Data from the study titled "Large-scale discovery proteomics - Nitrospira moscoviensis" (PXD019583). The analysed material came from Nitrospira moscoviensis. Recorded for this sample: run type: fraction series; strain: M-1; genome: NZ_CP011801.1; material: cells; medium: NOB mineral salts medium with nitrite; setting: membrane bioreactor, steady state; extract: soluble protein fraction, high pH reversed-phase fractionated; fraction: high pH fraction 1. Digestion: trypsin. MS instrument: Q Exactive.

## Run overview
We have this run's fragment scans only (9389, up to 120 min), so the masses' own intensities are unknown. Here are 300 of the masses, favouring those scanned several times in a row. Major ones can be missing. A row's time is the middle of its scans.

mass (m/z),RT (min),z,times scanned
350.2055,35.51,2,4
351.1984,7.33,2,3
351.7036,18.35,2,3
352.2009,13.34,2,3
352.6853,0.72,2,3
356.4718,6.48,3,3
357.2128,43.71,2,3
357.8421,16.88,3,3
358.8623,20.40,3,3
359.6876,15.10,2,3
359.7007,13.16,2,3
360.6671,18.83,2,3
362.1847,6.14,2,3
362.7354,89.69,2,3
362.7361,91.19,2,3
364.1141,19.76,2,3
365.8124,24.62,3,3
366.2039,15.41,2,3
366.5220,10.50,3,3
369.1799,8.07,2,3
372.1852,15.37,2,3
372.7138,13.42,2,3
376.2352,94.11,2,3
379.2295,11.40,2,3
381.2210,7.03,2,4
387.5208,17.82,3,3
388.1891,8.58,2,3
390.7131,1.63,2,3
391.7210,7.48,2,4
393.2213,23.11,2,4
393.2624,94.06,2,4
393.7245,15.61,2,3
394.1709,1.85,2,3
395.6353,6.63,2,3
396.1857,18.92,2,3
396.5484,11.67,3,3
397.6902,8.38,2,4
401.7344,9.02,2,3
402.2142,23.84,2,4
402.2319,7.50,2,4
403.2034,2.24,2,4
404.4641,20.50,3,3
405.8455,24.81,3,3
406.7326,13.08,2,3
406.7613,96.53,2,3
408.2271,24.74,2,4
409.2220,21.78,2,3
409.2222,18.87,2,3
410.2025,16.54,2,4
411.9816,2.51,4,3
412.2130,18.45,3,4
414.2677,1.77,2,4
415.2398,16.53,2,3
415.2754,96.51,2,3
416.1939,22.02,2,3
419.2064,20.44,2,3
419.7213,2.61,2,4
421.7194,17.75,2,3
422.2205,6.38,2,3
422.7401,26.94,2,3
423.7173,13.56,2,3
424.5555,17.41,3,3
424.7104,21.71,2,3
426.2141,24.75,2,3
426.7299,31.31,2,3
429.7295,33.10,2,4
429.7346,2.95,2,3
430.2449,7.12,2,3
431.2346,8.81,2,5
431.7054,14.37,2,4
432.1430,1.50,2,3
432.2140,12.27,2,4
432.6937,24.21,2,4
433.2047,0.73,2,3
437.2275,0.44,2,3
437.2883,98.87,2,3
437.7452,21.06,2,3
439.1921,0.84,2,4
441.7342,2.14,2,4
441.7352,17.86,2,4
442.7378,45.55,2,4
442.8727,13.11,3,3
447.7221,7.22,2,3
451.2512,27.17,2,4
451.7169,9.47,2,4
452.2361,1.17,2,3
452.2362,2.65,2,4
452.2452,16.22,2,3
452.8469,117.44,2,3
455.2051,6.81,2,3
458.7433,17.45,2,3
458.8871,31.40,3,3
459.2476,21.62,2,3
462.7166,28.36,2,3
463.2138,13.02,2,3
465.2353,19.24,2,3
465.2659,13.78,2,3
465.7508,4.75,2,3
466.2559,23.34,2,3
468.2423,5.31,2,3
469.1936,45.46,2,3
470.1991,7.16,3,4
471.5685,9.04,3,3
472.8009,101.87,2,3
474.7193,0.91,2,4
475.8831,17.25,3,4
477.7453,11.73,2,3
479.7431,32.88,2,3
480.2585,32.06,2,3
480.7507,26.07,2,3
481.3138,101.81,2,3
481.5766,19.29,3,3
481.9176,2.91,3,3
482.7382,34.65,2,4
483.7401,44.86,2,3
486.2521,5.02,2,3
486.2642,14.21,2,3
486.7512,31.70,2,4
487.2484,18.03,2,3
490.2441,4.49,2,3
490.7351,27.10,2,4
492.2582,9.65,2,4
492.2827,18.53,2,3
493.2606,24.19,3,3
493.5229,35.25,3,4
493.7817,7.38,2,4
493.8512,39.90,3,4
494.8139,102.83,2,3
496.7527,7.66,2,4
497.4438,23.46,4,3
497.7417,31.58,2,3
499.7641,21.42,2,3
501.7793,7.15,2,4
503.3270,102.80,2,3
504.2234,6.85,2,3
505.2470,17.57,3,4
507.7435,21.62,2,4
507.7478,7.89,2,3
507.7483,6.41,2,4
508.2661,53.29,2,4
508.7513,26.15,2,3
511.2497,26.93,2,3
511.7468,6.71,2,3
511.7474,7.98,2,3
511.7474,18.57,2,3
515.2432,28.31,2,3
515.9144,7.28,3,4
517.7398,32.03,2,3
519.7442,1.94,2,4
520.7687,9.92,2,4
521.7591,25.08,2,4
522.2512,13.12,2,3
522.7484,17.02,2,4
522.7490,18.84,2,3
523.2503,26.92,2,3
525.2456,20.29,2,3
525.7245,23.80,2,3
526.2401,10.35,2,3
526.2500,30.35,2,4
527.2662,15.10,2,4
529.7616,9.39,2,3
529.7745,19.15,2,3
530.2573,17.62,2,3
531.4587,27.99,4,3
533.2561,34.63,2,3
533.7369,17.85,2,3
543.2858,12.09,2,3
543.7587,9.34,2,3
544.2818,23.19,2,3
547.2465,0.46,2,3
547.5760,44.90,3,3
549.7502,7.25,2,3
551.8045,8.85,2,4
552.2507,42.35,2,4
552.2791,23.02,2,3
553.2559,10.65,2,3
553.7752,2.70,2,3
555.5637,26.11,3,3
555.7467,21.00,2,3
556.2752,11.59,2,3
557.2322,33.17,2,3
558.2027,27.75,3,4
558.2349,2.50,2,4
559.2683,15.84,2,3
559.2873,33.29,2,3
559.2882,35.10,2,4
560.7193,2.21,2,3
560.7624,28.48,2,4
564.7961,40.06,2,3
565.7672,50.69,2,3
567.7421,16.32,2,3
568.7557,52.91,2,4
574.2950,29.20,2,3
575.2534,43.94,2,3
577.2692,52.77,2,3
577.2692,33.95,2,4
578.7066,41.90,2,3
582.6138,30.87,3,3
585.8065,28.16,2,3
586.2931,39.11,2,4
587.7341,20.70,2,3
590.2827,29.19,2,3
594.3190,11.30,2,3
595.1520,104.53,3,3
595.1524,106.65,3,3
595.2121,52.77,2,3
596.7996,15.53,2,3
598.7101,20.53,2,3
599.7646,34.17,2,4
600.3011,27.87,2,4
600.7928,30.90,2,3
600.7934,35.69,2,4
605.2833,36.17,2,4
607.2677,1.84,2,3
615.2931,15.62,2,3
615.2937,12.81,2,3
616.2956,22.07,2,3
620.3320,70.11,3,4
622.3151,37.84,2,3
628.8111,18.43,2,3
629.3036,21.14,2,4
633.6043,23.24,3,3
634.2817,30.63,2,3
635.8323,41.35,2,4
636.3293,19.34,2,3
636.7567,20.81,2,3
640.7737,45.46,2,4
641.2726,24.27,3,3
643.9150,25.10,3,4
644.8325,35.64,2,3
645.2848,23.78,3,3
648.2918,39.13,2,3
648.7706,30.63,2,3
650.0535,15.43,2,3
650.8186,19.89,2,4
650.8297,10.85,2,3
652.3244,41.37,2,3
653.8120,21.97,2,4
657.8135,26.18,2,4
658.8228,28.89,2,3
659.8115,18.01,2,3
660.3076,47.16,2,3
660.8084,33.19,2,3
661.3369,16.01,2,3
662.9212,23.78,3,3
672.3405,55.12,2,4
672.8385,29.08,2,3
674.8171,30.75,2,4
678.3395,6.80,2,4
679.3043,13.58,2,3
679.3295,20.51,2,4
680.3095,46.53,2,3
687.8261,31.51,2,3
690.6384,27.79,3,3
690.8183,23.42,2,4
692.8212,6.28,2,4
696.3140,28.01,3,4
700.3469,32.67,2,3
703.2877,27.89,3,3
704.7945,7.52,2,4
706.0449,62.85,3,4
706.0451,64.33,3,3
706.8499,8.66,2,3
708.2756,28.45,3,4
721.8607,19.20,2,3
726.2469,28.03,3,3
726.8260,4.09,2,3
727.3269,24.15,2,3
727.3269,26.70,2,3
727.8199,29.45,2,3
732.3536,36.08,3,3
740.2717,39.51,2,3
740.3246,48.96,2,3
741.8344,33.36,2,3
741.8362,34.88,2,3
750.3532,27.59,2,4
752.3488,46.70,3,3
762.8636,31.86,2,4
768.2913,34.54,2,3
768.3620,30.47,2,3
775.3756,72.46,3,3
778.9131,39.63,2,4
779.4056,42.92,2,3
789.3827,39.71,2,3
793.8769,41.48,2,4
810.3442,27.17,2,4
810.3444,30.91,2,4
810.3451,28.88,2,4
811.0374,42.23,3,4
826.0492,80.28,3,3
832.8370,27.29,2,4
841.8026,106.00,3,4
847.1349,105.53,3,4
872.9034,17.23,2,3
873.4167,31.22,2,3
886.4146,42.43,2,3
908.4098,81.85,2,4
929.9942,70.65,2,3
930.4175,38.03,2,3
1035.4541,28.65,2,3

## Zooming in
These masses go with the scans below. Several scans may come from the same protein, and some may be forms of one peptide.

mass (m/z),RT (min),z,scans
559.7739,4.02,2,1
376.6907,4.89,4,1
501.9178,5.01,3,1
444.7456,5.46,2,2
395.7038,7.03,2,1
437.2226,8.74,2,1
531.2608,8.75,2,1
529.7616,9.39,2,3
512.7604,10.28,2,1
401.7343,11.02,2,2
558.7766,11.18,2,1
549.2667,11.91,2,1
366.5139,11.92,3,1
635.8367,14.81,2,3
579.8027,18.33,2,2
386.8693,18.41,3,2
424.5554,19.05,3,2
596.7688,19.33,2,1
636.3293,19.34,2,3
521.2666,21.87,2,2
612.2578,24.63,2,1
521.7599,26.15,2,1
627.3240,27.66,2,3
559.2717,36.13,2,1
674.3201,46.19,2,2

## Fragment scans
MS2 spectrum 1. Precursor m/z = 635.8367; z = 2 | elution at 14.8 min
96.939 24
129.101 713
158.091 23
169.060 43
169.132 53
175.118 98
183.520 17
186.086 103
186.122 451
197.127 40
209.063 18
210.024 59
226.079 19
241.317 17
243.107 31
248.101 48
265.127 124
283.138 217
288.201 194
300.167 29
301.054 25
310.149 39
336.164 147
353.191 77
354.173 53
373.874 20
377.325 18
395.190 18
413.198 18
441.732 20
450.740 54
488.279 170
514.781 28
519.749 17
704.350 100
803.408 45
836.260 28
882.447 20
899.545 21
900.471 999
Peak assignments:
175.118	y1
288.201	y2
488.279	y4
704.350	y6
900.471	y8
450.740	y8^2+
514.781	y9^2+
186.086	b2
243.107	b3
441.732	y8-18^2+
169.060	b2-17
226.079	b3-17
353.191	b4-18
354.173	b4-17
158.091	a2
169.132	int. PV-28
186.122	int. GK
197.127	int. PV
300.167	int. NGK
413.198	int. PVTD
Sequence: ANGKPVTDAEIR [firm]

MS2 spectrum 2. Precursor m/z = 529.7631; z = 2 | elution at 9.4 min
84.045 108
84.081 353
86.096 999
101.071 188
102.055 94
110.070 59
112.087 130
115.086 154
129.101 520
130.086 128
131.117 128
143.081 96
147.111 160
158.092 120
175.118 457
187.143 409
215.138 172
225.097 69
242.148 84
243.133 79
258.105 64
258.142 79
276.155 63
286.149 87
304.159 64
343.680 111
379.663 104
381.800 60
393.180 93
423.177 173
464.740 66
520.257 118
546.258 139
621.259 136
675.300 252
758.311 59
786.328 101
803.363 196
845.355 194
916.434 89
Peak assignments:
175.118	y1
304.159	y2
546.258	y4
675.300	y5
803.363	y6
916.434	y7
143.081	b2
158.092	y1-17
286.149	y2-18
786.328	y6-17
393.180	y6-18^2+
115.086	a2
242.148	int. LQ
258.105	int. QE
84.045	imm(E-18)
86.096	imm(L/I)
101.071	imm(Q)
102.055	imm(E)
112.087	imm(R-17)
Sequence: AALQEQNER [firm]

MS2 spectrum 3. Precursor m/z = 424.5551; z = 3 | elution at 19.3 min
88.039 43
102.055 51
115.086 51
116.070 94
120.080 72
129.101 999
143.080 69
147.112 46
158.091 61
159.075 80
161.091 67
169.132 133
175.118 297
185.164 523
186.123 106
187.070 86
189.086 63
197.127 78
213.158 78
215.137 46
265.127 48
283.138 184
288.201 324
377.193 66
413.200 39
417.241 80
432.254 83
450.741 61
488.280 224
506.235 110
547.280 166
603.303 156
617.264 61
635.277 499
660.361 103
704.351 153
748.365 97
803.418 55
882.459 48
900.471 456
Against scan 1, the neutral mass is about 0.98 Da heavier. Shared peaks include that scan's y1, y2, y4, y6, y8 and y8^2+. Moved by the same mass: scan 1's b2 to 187.070.
Peak assignments:
175.118	y1
288.201	y2
417.241	y3
488.280	y4
603.303	y5
704.351	y6
803.418	y7
900.471	y8
450.741	y8^2+
187.070	b2
158.091	y1-17
882.459	y8-18
159.075	a2
413.200	int. PVTD
88.039	imm(D)
102.055	imm(E)
Sequence: AN[Deamidated]GKPVTDAEIR [firm]

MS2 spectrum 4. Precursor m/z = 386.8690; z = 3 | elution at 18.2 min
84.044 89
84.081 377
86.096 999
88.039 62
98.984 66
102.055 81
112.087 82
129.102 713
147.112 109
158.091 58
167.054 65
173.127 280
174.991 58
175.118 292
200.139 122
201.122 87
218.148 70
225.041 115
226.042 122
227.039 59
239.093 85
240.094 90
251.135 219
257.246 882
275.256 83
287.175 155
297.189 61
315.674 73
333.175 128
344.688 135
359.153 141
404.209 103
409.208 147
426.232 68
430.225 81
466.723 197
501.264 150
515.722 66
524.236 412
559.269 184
Peak assignments:
333.175	y3
404.209	y4
501.264	y5
251.135	y5^2+
201.122	b2
559.269	b5
426.232	b4-18
173.127	a2
297.189	int. PAK
359.153	int. KDD
84.044	imm(E-18)
84.081	imm(K-17)
86.096	imm(L/I)
88.039	imm(D)
102.055	imm(E)
Sequence: SIKDDVPAKEG [firm]

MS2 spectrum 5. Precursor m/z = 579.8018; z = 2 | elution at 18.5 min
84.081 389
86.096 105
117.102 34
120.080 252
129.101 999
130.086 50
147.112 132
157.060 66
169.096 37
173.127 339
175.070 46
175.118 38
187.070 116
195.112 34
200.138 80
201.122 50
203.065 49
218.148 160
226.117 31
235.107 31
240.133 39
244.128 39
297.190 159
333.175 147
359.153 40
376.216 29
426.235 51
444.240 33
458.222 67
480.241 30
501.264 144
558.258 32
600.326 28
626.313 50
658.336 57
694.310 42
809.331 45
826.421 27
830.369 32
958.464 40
The same neutral mass as scan 4, in a different charge state and at about the same time. Recurring here: scan 4's b2, y3 and y5.
Peak assignments:
333.175	y3
501.264	y5
600.326	y6
830.369	y8
958.464	y9
201.122	b2
444.240	b4
658.336	b6
826.421	b8
187.070	y2-18
426.235	b4-18
173.127	a2
297.190	int. PAK
359.153	int. KDD
458.222	int. KDDV
84.081	imm(K-17)
86.096	imm(L/I)
Sequence: SIKDDVPAKEG [firm]

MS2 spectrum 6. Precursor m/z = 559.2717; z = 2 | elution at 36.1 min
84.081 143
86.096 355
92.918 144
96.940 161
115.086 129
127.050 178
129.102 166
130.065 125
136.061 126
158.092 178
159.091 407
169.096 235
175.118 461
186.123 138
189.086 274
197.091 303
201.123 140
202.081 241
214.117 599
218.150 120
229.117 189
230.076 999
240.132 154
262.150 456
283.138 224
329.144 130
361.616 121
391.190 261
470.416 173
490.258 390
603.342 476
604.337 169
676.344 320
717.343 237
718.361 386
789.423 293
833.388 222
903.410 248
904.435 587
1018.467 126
Peak assignments:
175.118	y1
262.150	y2
391.190	y3
490.258	y4
603.342	y5
718.361	y6
833.388	y7
904.435	y8
1018.467	y9
214.117	b2
158.092	y1-17
197.091	b2-17
186.123	a2
201.123	int. DL-28
229.117	int. DL
86.096	imm(L/I)
Sequence: VNADDLVESR [firm]

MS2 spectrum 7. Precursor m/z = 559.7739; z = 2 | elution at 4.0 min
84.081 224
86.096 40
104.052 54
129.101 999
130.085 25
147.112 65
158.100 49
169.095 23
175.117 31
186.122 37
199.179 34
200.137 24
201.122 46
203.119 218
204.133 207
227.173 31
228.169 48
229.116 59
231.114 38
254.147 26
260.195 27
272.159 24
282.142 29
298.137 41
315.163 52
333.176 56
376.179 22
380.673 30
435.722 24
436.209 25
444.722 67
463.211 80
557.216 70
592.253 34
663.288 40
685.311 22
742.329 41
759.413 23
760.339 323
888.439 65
Peak assignments:
147.112	y1
204.133	y2
376.179	y4
463.211	y5
592.253	y6
663.288	y7
760.339	y8
380.673	y8^2+
888.439	y9
444.722	y9^2+
231.114	b2
129.101	y1-18
130.085	y1-17
186.122	y2-18
742.329	y8-18
436.209	y9-17^2+
203.119	a2
169.095	int. PA
228.169	int. VK
298.137	int. PAE
557.216	int. PAESGD
84.081	imm(K-17)
104.052	imm(M)
Sequence: MVKPAESGDGK [firm]

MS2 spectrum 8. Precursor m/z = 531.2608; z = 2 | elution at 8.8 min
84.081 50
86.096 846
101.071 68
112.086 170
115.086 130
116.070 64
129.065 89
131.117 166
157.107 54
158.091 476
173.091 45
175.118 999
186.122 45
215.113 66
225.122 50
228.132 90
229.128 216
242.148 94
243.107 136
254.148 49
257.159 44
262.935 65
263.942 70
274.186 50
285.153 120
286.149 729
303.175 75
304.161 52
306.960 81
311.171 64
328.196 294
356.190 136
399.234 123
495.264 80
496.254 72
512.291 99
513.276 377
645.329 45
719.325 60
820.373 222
Peak assignments:
175.118	y1
304.161	y2
719.325	y6
820.373	y7
242.148	b2
157.107	y1-18
158.091	y1-17
286.149	y2-18
225.122	b2-17
86.096	imm(L/I)
101.071	imm(Q)
112.086	imm(R-17)
Sequence: LQTGQETER [good]

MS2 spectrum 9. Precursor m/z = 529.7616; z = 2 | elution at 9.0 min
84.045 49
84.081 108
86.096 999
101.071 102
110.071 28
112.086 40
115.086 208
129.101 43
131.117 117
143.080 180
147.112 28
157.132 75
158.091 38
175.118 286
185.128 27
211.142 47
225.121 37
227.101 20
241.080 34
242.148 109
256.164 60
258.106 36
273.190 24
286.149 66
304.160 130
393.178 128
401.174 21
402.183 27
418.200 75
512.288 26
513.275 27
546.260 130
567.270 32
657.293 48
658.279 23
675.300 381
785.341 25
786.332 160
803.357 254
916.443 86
Same precursor as scan 2 and at about the same time. Shared peaks include scan 2's b2, y1, y2, y4, y5, y6 and y7.
Peak assignments:
175.118	y1
304.160	y2
418.200	y3
546.260	y4
675.300	y5
803.357	y6
402.183	y6^2+
916.443	y7
143.080	b2
256.164	b3
158.091	y1-17
286.149	y2-18
401.174	y3-17
657.293	y5-18
658.279	y5-17
785.341	y6-18
786.332	y6-17
393.178	y6-18^2+
115.086	a2
157.132	int. AL-28
185.128	int. AL
242.148	int. LQ
258.106	int. QE
84.045	imm(E-18)
86.096	imm(L/I)
101.071	imm(Q)
112.086	imm(R-17)
Sequence: AALQEQNER [firm]

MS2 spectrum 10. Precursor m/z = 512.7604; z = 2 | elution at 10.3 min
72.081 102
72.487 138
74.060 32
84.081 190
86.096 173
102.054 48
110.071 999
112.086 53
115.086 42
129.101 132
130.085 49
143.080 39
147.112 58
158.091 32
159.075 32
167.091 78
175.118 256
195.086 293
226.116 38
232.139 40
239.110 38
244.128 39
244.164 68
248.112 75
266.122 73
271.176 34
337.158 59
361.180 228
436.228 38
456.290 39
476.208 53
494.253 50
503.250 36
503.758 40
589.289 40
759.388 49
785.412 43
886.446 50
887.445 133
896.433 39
Peak assignments:
175.118	y1
361.180	y3
476.208	y4
589.289	y5
759.388	y7
887.445	y9
195.086	b2
266.122	b3
337.158	b4
436.228	b5
158.091	y1-17
248.112	b3-18
167.091	a2
503.758	prec-18^2+
115.086	int. AA-28
143.080	int. AA
72.081	imm(V)
86.096	imm(L/I)
102.054	imm(E)
110.071	imm(H)
112.086	imm(R-17)
Sequence: HGAAVLN[Deamidated]GER [firm]

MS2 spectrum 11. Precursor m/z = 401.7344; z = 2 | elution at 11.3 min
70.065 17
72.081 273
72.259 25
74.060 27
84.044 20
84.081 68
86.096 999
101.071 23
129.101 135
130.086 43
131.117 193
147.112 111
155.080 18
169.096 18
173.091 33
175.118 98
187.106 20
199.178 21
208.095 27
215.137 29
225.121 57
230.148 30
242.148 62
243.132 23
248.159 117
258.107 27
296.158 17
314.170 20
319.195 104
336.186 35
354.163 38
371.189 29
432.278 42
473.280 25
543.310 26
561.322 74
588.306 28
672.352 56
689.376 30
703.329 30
Peak assignments:
147.112	y1
248.159	y2
319.195	y3
432.278	y4
561.322	y5
689.376	y6
242.148	b2
371.189	b3
129.101	y1-18
130.086	y1-17
230.148	y2-18
543.310	y5-18
672.352	y6-17
336.186	y6-18^2+
225.121	b2-17
354.163	b3-17
155.080	int. AT-18
173.091	int. AT
215.137	int. EI-28
243.132	int. EI
258.107	int. QE
296.158	int. EIA-18
314.170	int. EIA
74.060	imm(T)
84.044	imm(E-18)
84.081	imm(K-17)
86.096	imm(L/I)
101.071	imm(Q)
Sequence: LQEIATK [firm]

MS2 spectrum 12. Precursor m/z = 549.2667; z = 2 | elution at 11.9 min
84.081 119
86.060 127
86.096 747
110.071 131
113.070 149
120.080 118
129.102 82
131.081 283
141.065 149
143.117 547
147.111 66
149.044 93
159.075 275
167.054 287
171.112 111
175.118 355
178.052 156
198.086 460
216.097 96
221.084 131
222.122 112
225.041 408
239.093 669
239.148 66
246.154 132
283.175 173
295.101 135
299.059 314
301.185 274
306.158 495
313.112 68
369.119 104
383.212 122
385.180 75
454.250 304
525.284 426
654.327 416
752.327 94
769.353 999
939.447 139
Peak assignments:
175.118	y1
246.154	y2
383.212	y3
454.250	y4
525.284	y5
654.327	y6
769.353	y7
385.180	y7^2+
939.447	y9
159.075	b2
216.097	b3
752.327	y7-17
141.065	b2-18
198.086	b3-18
131.081	a2
143.117	int. GI-28
171.112	int. GI
86.096	imm(L/I)
110.071	imm(H)
Sequence: GTGIDEAAHAR [firm]

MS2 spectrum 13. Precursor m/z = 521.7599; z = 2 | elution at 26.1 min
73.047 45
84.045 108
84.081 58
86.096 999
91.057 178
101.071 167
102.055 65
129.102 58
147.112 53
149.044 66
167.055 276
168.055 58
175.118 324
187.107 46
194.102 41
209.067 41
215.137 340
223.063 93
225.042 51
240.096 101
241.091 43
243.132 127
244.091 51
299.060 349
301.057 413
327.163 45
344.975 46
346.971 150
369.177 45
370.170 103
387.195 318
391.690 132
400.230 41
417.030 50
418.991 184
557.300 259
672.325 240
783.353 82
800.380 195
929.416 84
Peak assignments:
175.118	y1
387.195	y3
557.300	y5
672.325	y6
800.380	y7
929.416	y8
243.132	b2
370.170	y3-17
783.353	y7-17
391.690	y7-18^2+
215.137	a2
244.091	int. QN[Deamidated]
84.045	imm(E-18)
86.096	imm(L/I)
101.071	imm(Q)
102.055	imm(E)
Sequence: IEQN[Deamidated]GLPDR [firm]

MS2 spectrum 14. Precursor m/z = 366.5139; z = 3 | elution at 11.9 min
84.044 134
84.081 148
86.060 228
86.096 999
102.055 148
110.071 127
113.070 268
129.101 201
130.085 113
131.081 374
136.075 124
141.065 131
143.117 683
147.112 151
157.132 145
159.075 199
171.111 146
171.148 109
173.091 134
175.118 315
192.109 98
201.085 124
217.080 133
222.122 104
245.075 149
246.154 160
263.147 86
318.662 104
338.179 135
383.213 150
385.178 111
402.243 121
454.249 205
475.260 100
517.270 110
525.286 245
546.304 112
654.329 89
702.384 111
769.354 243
Same neutral mass as scan 12, at another charge and at about the same time. Shared peaks include scan 12's y1, y2, y3, y4, y5, y6, y7 and y7^2+.
Peak assignments:
175.118	y1
246.154	y2
383.213	y3
192.109	y3^2+
454.249	y4
525.286	y5
263.147	y5^2+
654.329	y6
769.354	y7
385.178	y7^2+
159.075	b2
318.662	y6-18^2+
141.065	b2-18
131.081	a2
143.117	int. GI-28
171.111	int. GI
173.091	int. EA-28
201.085	int. EA
217.080	int. DE-28
245.075	int. DE
84.044	imm(E-18)
86.096	imm(L/I)
102.055	imm(E)
110.071	imm(H)
Sequence: GTGIDEAAHAR [firm]

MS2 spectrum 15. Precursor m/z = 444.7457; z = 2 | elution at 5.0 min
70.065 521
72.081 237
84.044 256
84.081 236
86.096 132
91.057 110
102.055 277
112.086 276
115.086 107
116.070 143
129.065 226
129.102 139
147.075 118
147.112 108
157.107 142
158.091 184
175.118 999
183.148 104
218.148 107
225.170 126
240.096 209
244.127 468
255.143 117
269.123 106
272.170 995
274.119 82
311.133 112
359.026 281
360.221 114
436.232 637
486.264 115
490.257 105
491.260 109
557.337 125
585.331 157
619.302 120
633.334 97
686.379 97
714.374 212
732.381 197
Peak assignments:
175.118	y1
490.257	y4
619.302	y5
732.381	y6
486.264	b4
585.331	b5
714.374	b6
157.107	y1-18
158.091	y1-17
557.337	a5
686.379	a6
436.232	prec-17^2+
72.081	imm(V)
84.044	imm(E-18)
86.096	imm(L/I)
102.055	imm(E)
112.086	imm(R-17)
Sequence: RLESVER [firm]

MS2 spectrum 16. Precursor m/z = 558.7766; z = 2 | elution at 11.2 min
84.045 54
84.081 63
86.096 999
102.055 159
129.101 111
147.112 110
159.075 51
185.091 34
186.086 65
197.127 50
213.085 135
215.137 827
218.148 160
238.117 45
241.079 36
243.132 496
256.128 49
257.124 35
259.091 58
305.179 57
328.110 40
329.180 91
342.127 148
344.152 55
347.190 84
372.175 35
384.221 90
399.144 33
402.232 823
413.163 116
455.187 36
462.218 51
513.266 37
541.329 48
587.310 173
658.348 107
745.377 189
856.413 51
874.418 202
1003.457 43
Peak assignments:
147.112	y1
218.148	y2
305.179	y3
402.232	y4
587.310	y6
658.348	y7
745.377	y8
874.418	y9
1003.457	y10
243.132	b2
372.175	b3
129.101	y1-18
384.221	y4-18
513.266	y5-17
856.413	y9-18
215.137	a2
159.075	int. SA
185.091	int. PS
186.086	int. GQ
238.117	int. PSA-18
241.079	int. EE-18
256.128	int. PSA
257.124	int. AGQ
259.091	int. EE
344.152	int. SAGQ
84.045	imm(E-18)
84.081	imm(K-17)
86.096	imm(L/I)
102.055	imm(E)
Sequence: LEESAGQPSAK [firm]

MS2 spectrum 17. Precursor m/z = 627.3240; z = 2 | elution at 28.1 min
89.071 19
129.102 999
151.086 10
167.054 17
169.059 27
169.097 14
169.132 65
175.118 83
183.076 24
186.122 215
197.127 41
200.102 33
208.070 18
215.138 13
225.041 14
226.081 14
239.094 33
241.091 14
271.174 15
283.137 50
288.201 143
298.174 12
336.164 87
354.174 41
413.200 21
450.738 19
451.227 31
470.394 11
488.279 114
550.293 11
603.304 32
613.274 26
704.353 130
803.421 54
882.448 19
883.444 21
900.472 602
Against scan 1, the neutral mass is about 17.03 Da lighter. Shared peaks include that scan's y1, y2, y4, y6, y8 and y8^2+. Shifted by that mass: scan 1's b2 to 169.059, b3 to 226.081.
Peak assignments:
175.118	y1
288.201	y2
488.279	y4
603.304	y5
704.353	y6
803.421	y7
900.472	y8
450.738	y8^2+
169.059	b2
226.081	b3
354.174	b4
451.227	b5
550.293	b6
271.174	y2-17
883.444	y8-17
208.070	b3-18
336.164	b4-18
169.132	int. PV-28
186.122	int. GK
197.127	int. PV
283.137	int. N[Ammonia-loss]GK
298.174	int. PVT
413.200	int. PVTD
613.274	int. PVTDAE
Sequence: AN[Ammonia-loss]GKPVTDAEIR [fair]

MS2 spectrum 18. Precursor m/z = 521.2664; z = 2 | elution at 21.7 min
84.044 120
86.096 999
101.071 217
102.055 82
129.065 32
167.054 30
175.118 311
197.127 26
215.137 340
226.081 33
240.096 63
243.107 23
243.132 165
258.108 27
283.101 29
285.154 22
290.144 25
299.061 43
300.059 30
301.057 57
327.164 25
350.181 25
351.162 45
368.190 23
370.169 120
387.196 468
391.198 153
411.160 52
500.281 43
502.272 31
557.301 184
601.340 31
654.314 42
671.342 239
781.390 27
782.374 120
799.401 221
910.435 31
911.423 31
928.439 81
Against scan 13, the neutral mass is about 0.99 Da lighter. Shared peaks include that scan's b2, y1, y3 and y5. Shifted by that mass: that scan's y6 to 671.342, y7 to 799.401, y8 to 928.439.
Peak assignments:
175.118	y1
290.144	y2
387.196	y3
500.281	y4
557.301	y5
671.342	y6
799.401	y7
928.439	y8
243.132	b2
370.169	y3-17
654.314	y6-17
781.390	y7-18
782.374	y7-17
391.198	y7-18^2+
910.435	y8-18
911.423	y8-17
215.137	a2
240.096	int. EQ-18
243.107	int. QN
258.108	int. EQ
285.154	int. NGL
84.044	imm(E-18)
86.096	imm(L/I)
101.071	imm(Q)
102.055	imm(E)
Sequence: IEQNGLPDR [firm]

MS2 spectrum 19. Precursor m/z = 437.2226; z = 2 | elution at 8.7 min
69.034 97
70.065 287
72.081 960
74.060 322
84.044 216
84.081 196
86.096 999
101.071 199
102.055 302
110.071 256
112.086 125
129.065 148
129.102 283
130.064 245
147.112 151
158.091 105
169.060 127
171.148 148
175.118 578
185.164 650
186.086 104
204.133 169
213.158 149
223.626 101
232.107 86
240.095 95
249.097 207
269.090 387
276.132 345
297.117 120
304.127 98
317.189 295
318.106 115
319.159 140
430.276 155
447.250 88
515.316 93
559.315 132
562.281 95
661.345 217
Peak assignments:
175.118	y1
317.189	y3
430.276	y4
559.315	y5
158.091	y1-17
169.060	b2-18
297.117	b3-18
102.055	a1
84.044	imm(E-18)
86.096	imm(L/I)
101.071	imm(Q)
112.086	imm(R-17)
Sequence: EGQEIAAR [firm]

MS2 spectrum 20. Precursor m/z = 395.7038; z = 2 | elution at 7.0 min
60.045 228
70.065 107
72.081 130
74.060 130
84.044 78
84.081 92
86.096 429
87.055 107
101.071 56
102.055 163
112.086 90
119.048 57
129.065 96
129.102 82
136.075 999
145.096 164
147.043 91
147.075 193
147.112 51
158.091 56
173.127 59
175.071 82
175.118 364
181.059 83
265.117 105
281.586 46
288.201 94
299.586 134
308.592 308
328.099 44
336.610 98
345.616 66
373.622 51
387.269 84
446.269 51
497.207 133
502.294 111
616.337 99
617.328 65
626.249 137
Peak assignments:
175.118	y1
288.201	y2
387.269	y3
502.294	y4
616.337	y5
175.071	b2
158.091	y1-17
60.045	a1
147.075	a2
72.081	imm(V)
86.096	imm(L/I)
87.055	imm(N)
112.086	imm(R-17)
Sequence: SSNDVLR [firm]

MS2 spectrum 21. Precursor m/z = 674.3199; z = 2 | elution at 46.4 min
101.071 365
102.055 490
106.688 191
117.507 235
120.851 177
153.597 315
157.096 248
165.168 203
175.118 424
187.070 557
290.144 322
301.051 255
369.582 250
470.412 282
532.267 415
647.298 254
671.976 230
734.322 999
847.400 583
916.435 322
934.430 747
Peak assignments:
175.118	y1
290.144	y2
532.267	y4
647.298	y5
734.322	y6
847.400	y7
934.430	y8
157.096	b2
916.435	y8-18
187.070	int. GE
101.071	imm(Q)
102.055	imm(E)
Sequence: VGEQSLSDLEDR [firm]

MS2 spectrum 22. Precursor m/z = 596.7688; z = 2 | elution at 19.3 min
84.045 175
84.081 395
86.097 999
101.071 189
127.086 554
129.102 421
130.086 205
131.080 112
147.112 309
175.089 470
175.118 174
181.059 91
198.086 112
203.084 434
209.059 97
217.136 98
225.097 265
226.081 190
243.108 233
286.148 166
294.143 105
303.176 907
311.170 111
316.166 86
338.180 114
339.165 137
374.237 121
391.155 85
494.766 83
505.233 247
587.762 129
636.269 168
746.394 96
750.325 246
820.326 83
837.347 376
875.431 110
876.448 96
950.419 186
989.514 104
Peak assignments:
175.118	y1
303.176	y2
505.233	y4
636.269	y5
750.325	y6
837.347	y7
950.419	y8
243.108	b2
286.148	y2-17
820.326	y7-17
225.097	b2-18
226.081	b2-17
338.180	b3-18
339.165	b3-17
101.071	a1
587.762	prec-18^2+
84.045	imm(Q-17)
86.097	imm(L/I)
Sequence: QNLSNMSDQR [firm]

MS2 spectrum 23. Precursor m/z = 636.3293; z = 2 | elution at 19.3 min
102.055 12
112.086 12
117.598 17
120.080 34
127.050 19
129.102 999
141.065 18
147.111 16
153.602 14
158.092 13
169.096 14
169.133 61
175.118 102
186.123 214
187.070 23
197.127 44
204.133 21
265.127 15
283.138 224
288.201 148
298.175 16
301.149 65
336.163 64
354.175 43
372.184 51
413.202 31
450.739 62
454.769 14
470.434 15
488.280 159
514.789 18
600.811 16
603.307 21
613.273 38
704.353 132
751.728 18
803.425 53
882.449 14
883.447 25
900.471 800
The same neutral mass as scan 3, in a different charge state and at about the same time. Recurring here: scan 3's y1, y2, y4, y5, y6, y7, y8 and y8^2+.
Peak assignments:
175.118	y1
288.201	y2
488.280	y4
603.307	y5
704.353	y6
803.425	y7
900.471	y8
450.739	y8^2+
514.789	y9^2+
600.811	y11^2+
187.070	b2
372.184	b4
158.092	y1-17
883.447	y8-17
354.175	b4-18
169.133	int. PV-28
186.123	int. GK
197.127	int. PV
298.175	int. PVT
301.149	int. N[Deamidated]GK
413.202	int. PVTD
102.055	imm(E)
112.086	imm(R-17)
Sequence: AN[Deamidated]GKPVTDAEIR [firm]

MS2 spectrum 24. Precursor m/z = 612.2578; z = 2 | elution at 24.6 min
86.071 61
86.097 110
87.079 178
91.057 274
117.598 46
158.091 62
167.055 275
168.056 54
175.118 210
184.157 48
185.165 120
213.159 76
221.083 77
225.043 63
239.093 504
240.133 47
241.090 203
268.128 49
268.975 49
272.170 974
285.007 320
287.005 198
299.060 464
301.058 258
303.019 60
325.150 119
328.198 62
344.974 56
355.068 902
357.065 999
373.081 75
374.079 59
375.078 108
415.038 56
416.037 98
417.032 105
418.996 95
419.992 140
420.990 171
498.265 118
Peak assignments: no ion series assigned
Sequence: not identified

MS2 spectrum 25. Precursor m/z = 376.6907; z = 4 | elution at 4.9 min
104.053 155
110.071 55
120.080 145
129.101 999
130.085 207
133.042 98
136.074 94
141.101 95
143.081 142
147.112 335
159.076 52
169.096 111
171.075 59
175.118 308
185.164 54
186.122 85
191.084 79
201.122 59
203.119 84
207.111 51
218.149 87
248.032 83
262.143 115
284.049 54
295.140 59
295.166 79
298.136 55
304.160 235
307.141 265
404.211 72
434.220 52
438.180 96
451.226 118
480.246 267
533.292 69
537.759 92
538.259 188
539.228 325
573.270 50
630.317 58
Peak assignments:
147.112	y1
218.149	y2
404.211	y4
295.166	y6^2+
573.270	y12^2+
129.101	y1-18
130.085	y1-17
201.122	y2-17
203.119	a2
104.053	imm(M)
Sequence: MVKPAESGDGKDAAK [good]

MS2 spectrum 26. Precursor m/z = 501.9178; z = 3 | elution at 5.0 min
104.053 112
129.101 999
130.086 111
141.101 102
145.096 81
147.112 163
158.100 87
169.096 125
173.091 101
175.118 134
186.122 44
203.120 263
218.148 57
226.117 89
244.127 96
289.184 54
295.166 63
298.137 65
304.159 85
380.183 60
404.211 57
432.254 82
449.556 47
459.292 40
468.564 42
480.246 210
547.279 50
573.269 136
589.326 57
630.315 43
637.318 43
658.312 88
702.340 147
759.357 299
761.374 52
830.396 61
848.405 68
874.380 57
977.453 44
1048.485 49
The same neutral mass as scan 25, at another charge and at about the same time. Recurring here: that scan's y1, y2, y4, y6^2+ and y12^2+.
Peak assignments:
147.112	y1
218.148	y2
289.184	y3
145.096	y3^2+
404.211	y4
589.326	y6
295.166	y6^2+
761.374	y8
848.405	y9
977.453	y10
1048.485	y11
573.269	y12^2+
637.318	y13^2+
129.101	y1-18
130.086	y1-17
830.396	y9-18
203.120	a2
298.137	int. PAE
104.053	imm(M)
Sequence: MVKPAESGDGKDAAK [firm]

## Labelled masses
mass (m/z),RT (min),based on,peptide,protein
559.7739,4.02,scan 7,MVKPAESGDGK,clpP
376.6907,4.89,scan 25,MVKPAESGDGKDAAK,clpP
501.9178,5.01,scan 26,MVKPAESGDGKDAAK,clpP
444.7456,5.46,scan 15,RLESVER,Putative Tol-Pal system protein YbgF (A0A0K2GGJ8)
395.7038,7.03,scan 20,SSNDVLR,TonB protein (A0A0K2GGK2)
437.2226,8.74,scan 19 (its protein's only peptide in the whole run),EGQEIAAR,pstS (rests on one peptide)
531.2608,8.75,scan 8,LQTGQETER,Sigma-54 dependent transcriptional regulator (A0A0K2GG98)
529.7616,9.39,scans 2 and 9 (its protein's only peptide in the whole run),AALQEQNER,gcvT (rests on one peptide)
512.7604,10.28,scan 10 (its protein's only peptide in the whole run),HGAAVLN[Deamidated]GER,czcA (rests on one peptide)
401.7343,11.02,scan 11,LQEIATK,DUF5069 domain-containing protein (A0A0K2GGM7)
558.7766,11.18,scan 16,LEESAGQPSAK,Putative Tol-Pal system protein YbgF (A0A0K2GGJ8)
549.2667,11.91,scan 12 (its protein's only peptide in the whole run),GTGIDEAAHAR,cobT (rests on one peptide)
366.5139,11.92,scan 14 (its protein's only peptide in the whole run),GTGIDEAAHAR,cobT (rests on one peptide)
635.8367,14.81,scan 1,ANGKPVTDAEIR,DUF5069 domain-containing protein (A0A0K2GGM7)
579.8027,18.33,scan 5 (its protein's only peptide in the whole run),SIKDDVPAKEG,drrA (rests on one peptide)
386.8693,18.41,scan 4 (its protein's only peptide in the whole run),SIKDDVPAKEG,drrA (rests on one peptide)
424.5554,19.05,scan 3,AN[Deamidated]GKPVTDAEIR,DUF5069 domain-containing protein (A0A0K2GGM7)
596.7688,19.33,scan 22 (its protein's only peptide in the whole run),QNLSNMSDQR,Uncharacterized protein (A0A0K2GHH2) (rests on one peptide)
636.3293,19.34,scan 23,AN[Deamidated]GKPVTDAEIR,DUF5069 domain-containing protein (A0A0K2GGM7)
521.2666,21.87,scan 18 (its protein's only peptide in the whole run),IEQNGLPDR,"Transcriptional regulator, MarR family (A0A0K2GGW6) (rests on one peptide)"
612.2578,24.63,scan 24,unknown,-
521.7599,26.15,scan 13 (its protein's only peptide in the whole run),IEQN[Deamidated]GLPDR,"Transcriptional regulator, MarR family (A0A0K2GGW6) (rests on one peptide)"
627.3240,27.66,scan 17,AN[Ammonia-loss]GKPVTDAEIR (uncertain),"DUF5069 domain-containing protein (A0A0K2GGM7), if the peptide is right"
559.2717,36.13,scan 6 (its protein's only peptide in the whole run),VNADDLVESR,Photosynthesis system II assembly factor Ycf48/Hcf136-like domain-containing protein (A0A0K2GA26) (rests on one peptide)
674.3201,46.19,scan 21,VGEQSLSDLEDR,Sigma-54 dependent transcriptional regulator (A0A0K2GG98)

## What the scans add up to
- Scans 1, 3, 11 and 23: 2 peptides of DUF5069 domain-containing protein (NITMOv2_3723, A0A0K2GGM7). These scans cover residues 78-89 and 113-119 of its 146 residues. Scan 17 may belong here too.
- Scans 7, 25 and 26: 2 peptides of ATP-dependent Clp protease proteolytic subunit (clpP, A0A0K2G6Z7). These scans cover residues 195-209 of its 210 residues.
- Scans 8 and 21: 2 peptides of Sigma-54 dependent transcriptional regulator (NITMOv2_3257, A0A0K2GG98). These scans cover residues 129-137 and 421-432 of its 467 residues.
- Scans 15 and 16: 2 peptides of Putative Tol-Pal system protein YbgF (NITMOv2_3693, A0A0K2GGJ8). These scans cover residues 60-66 and 94-104 of its 259 residues.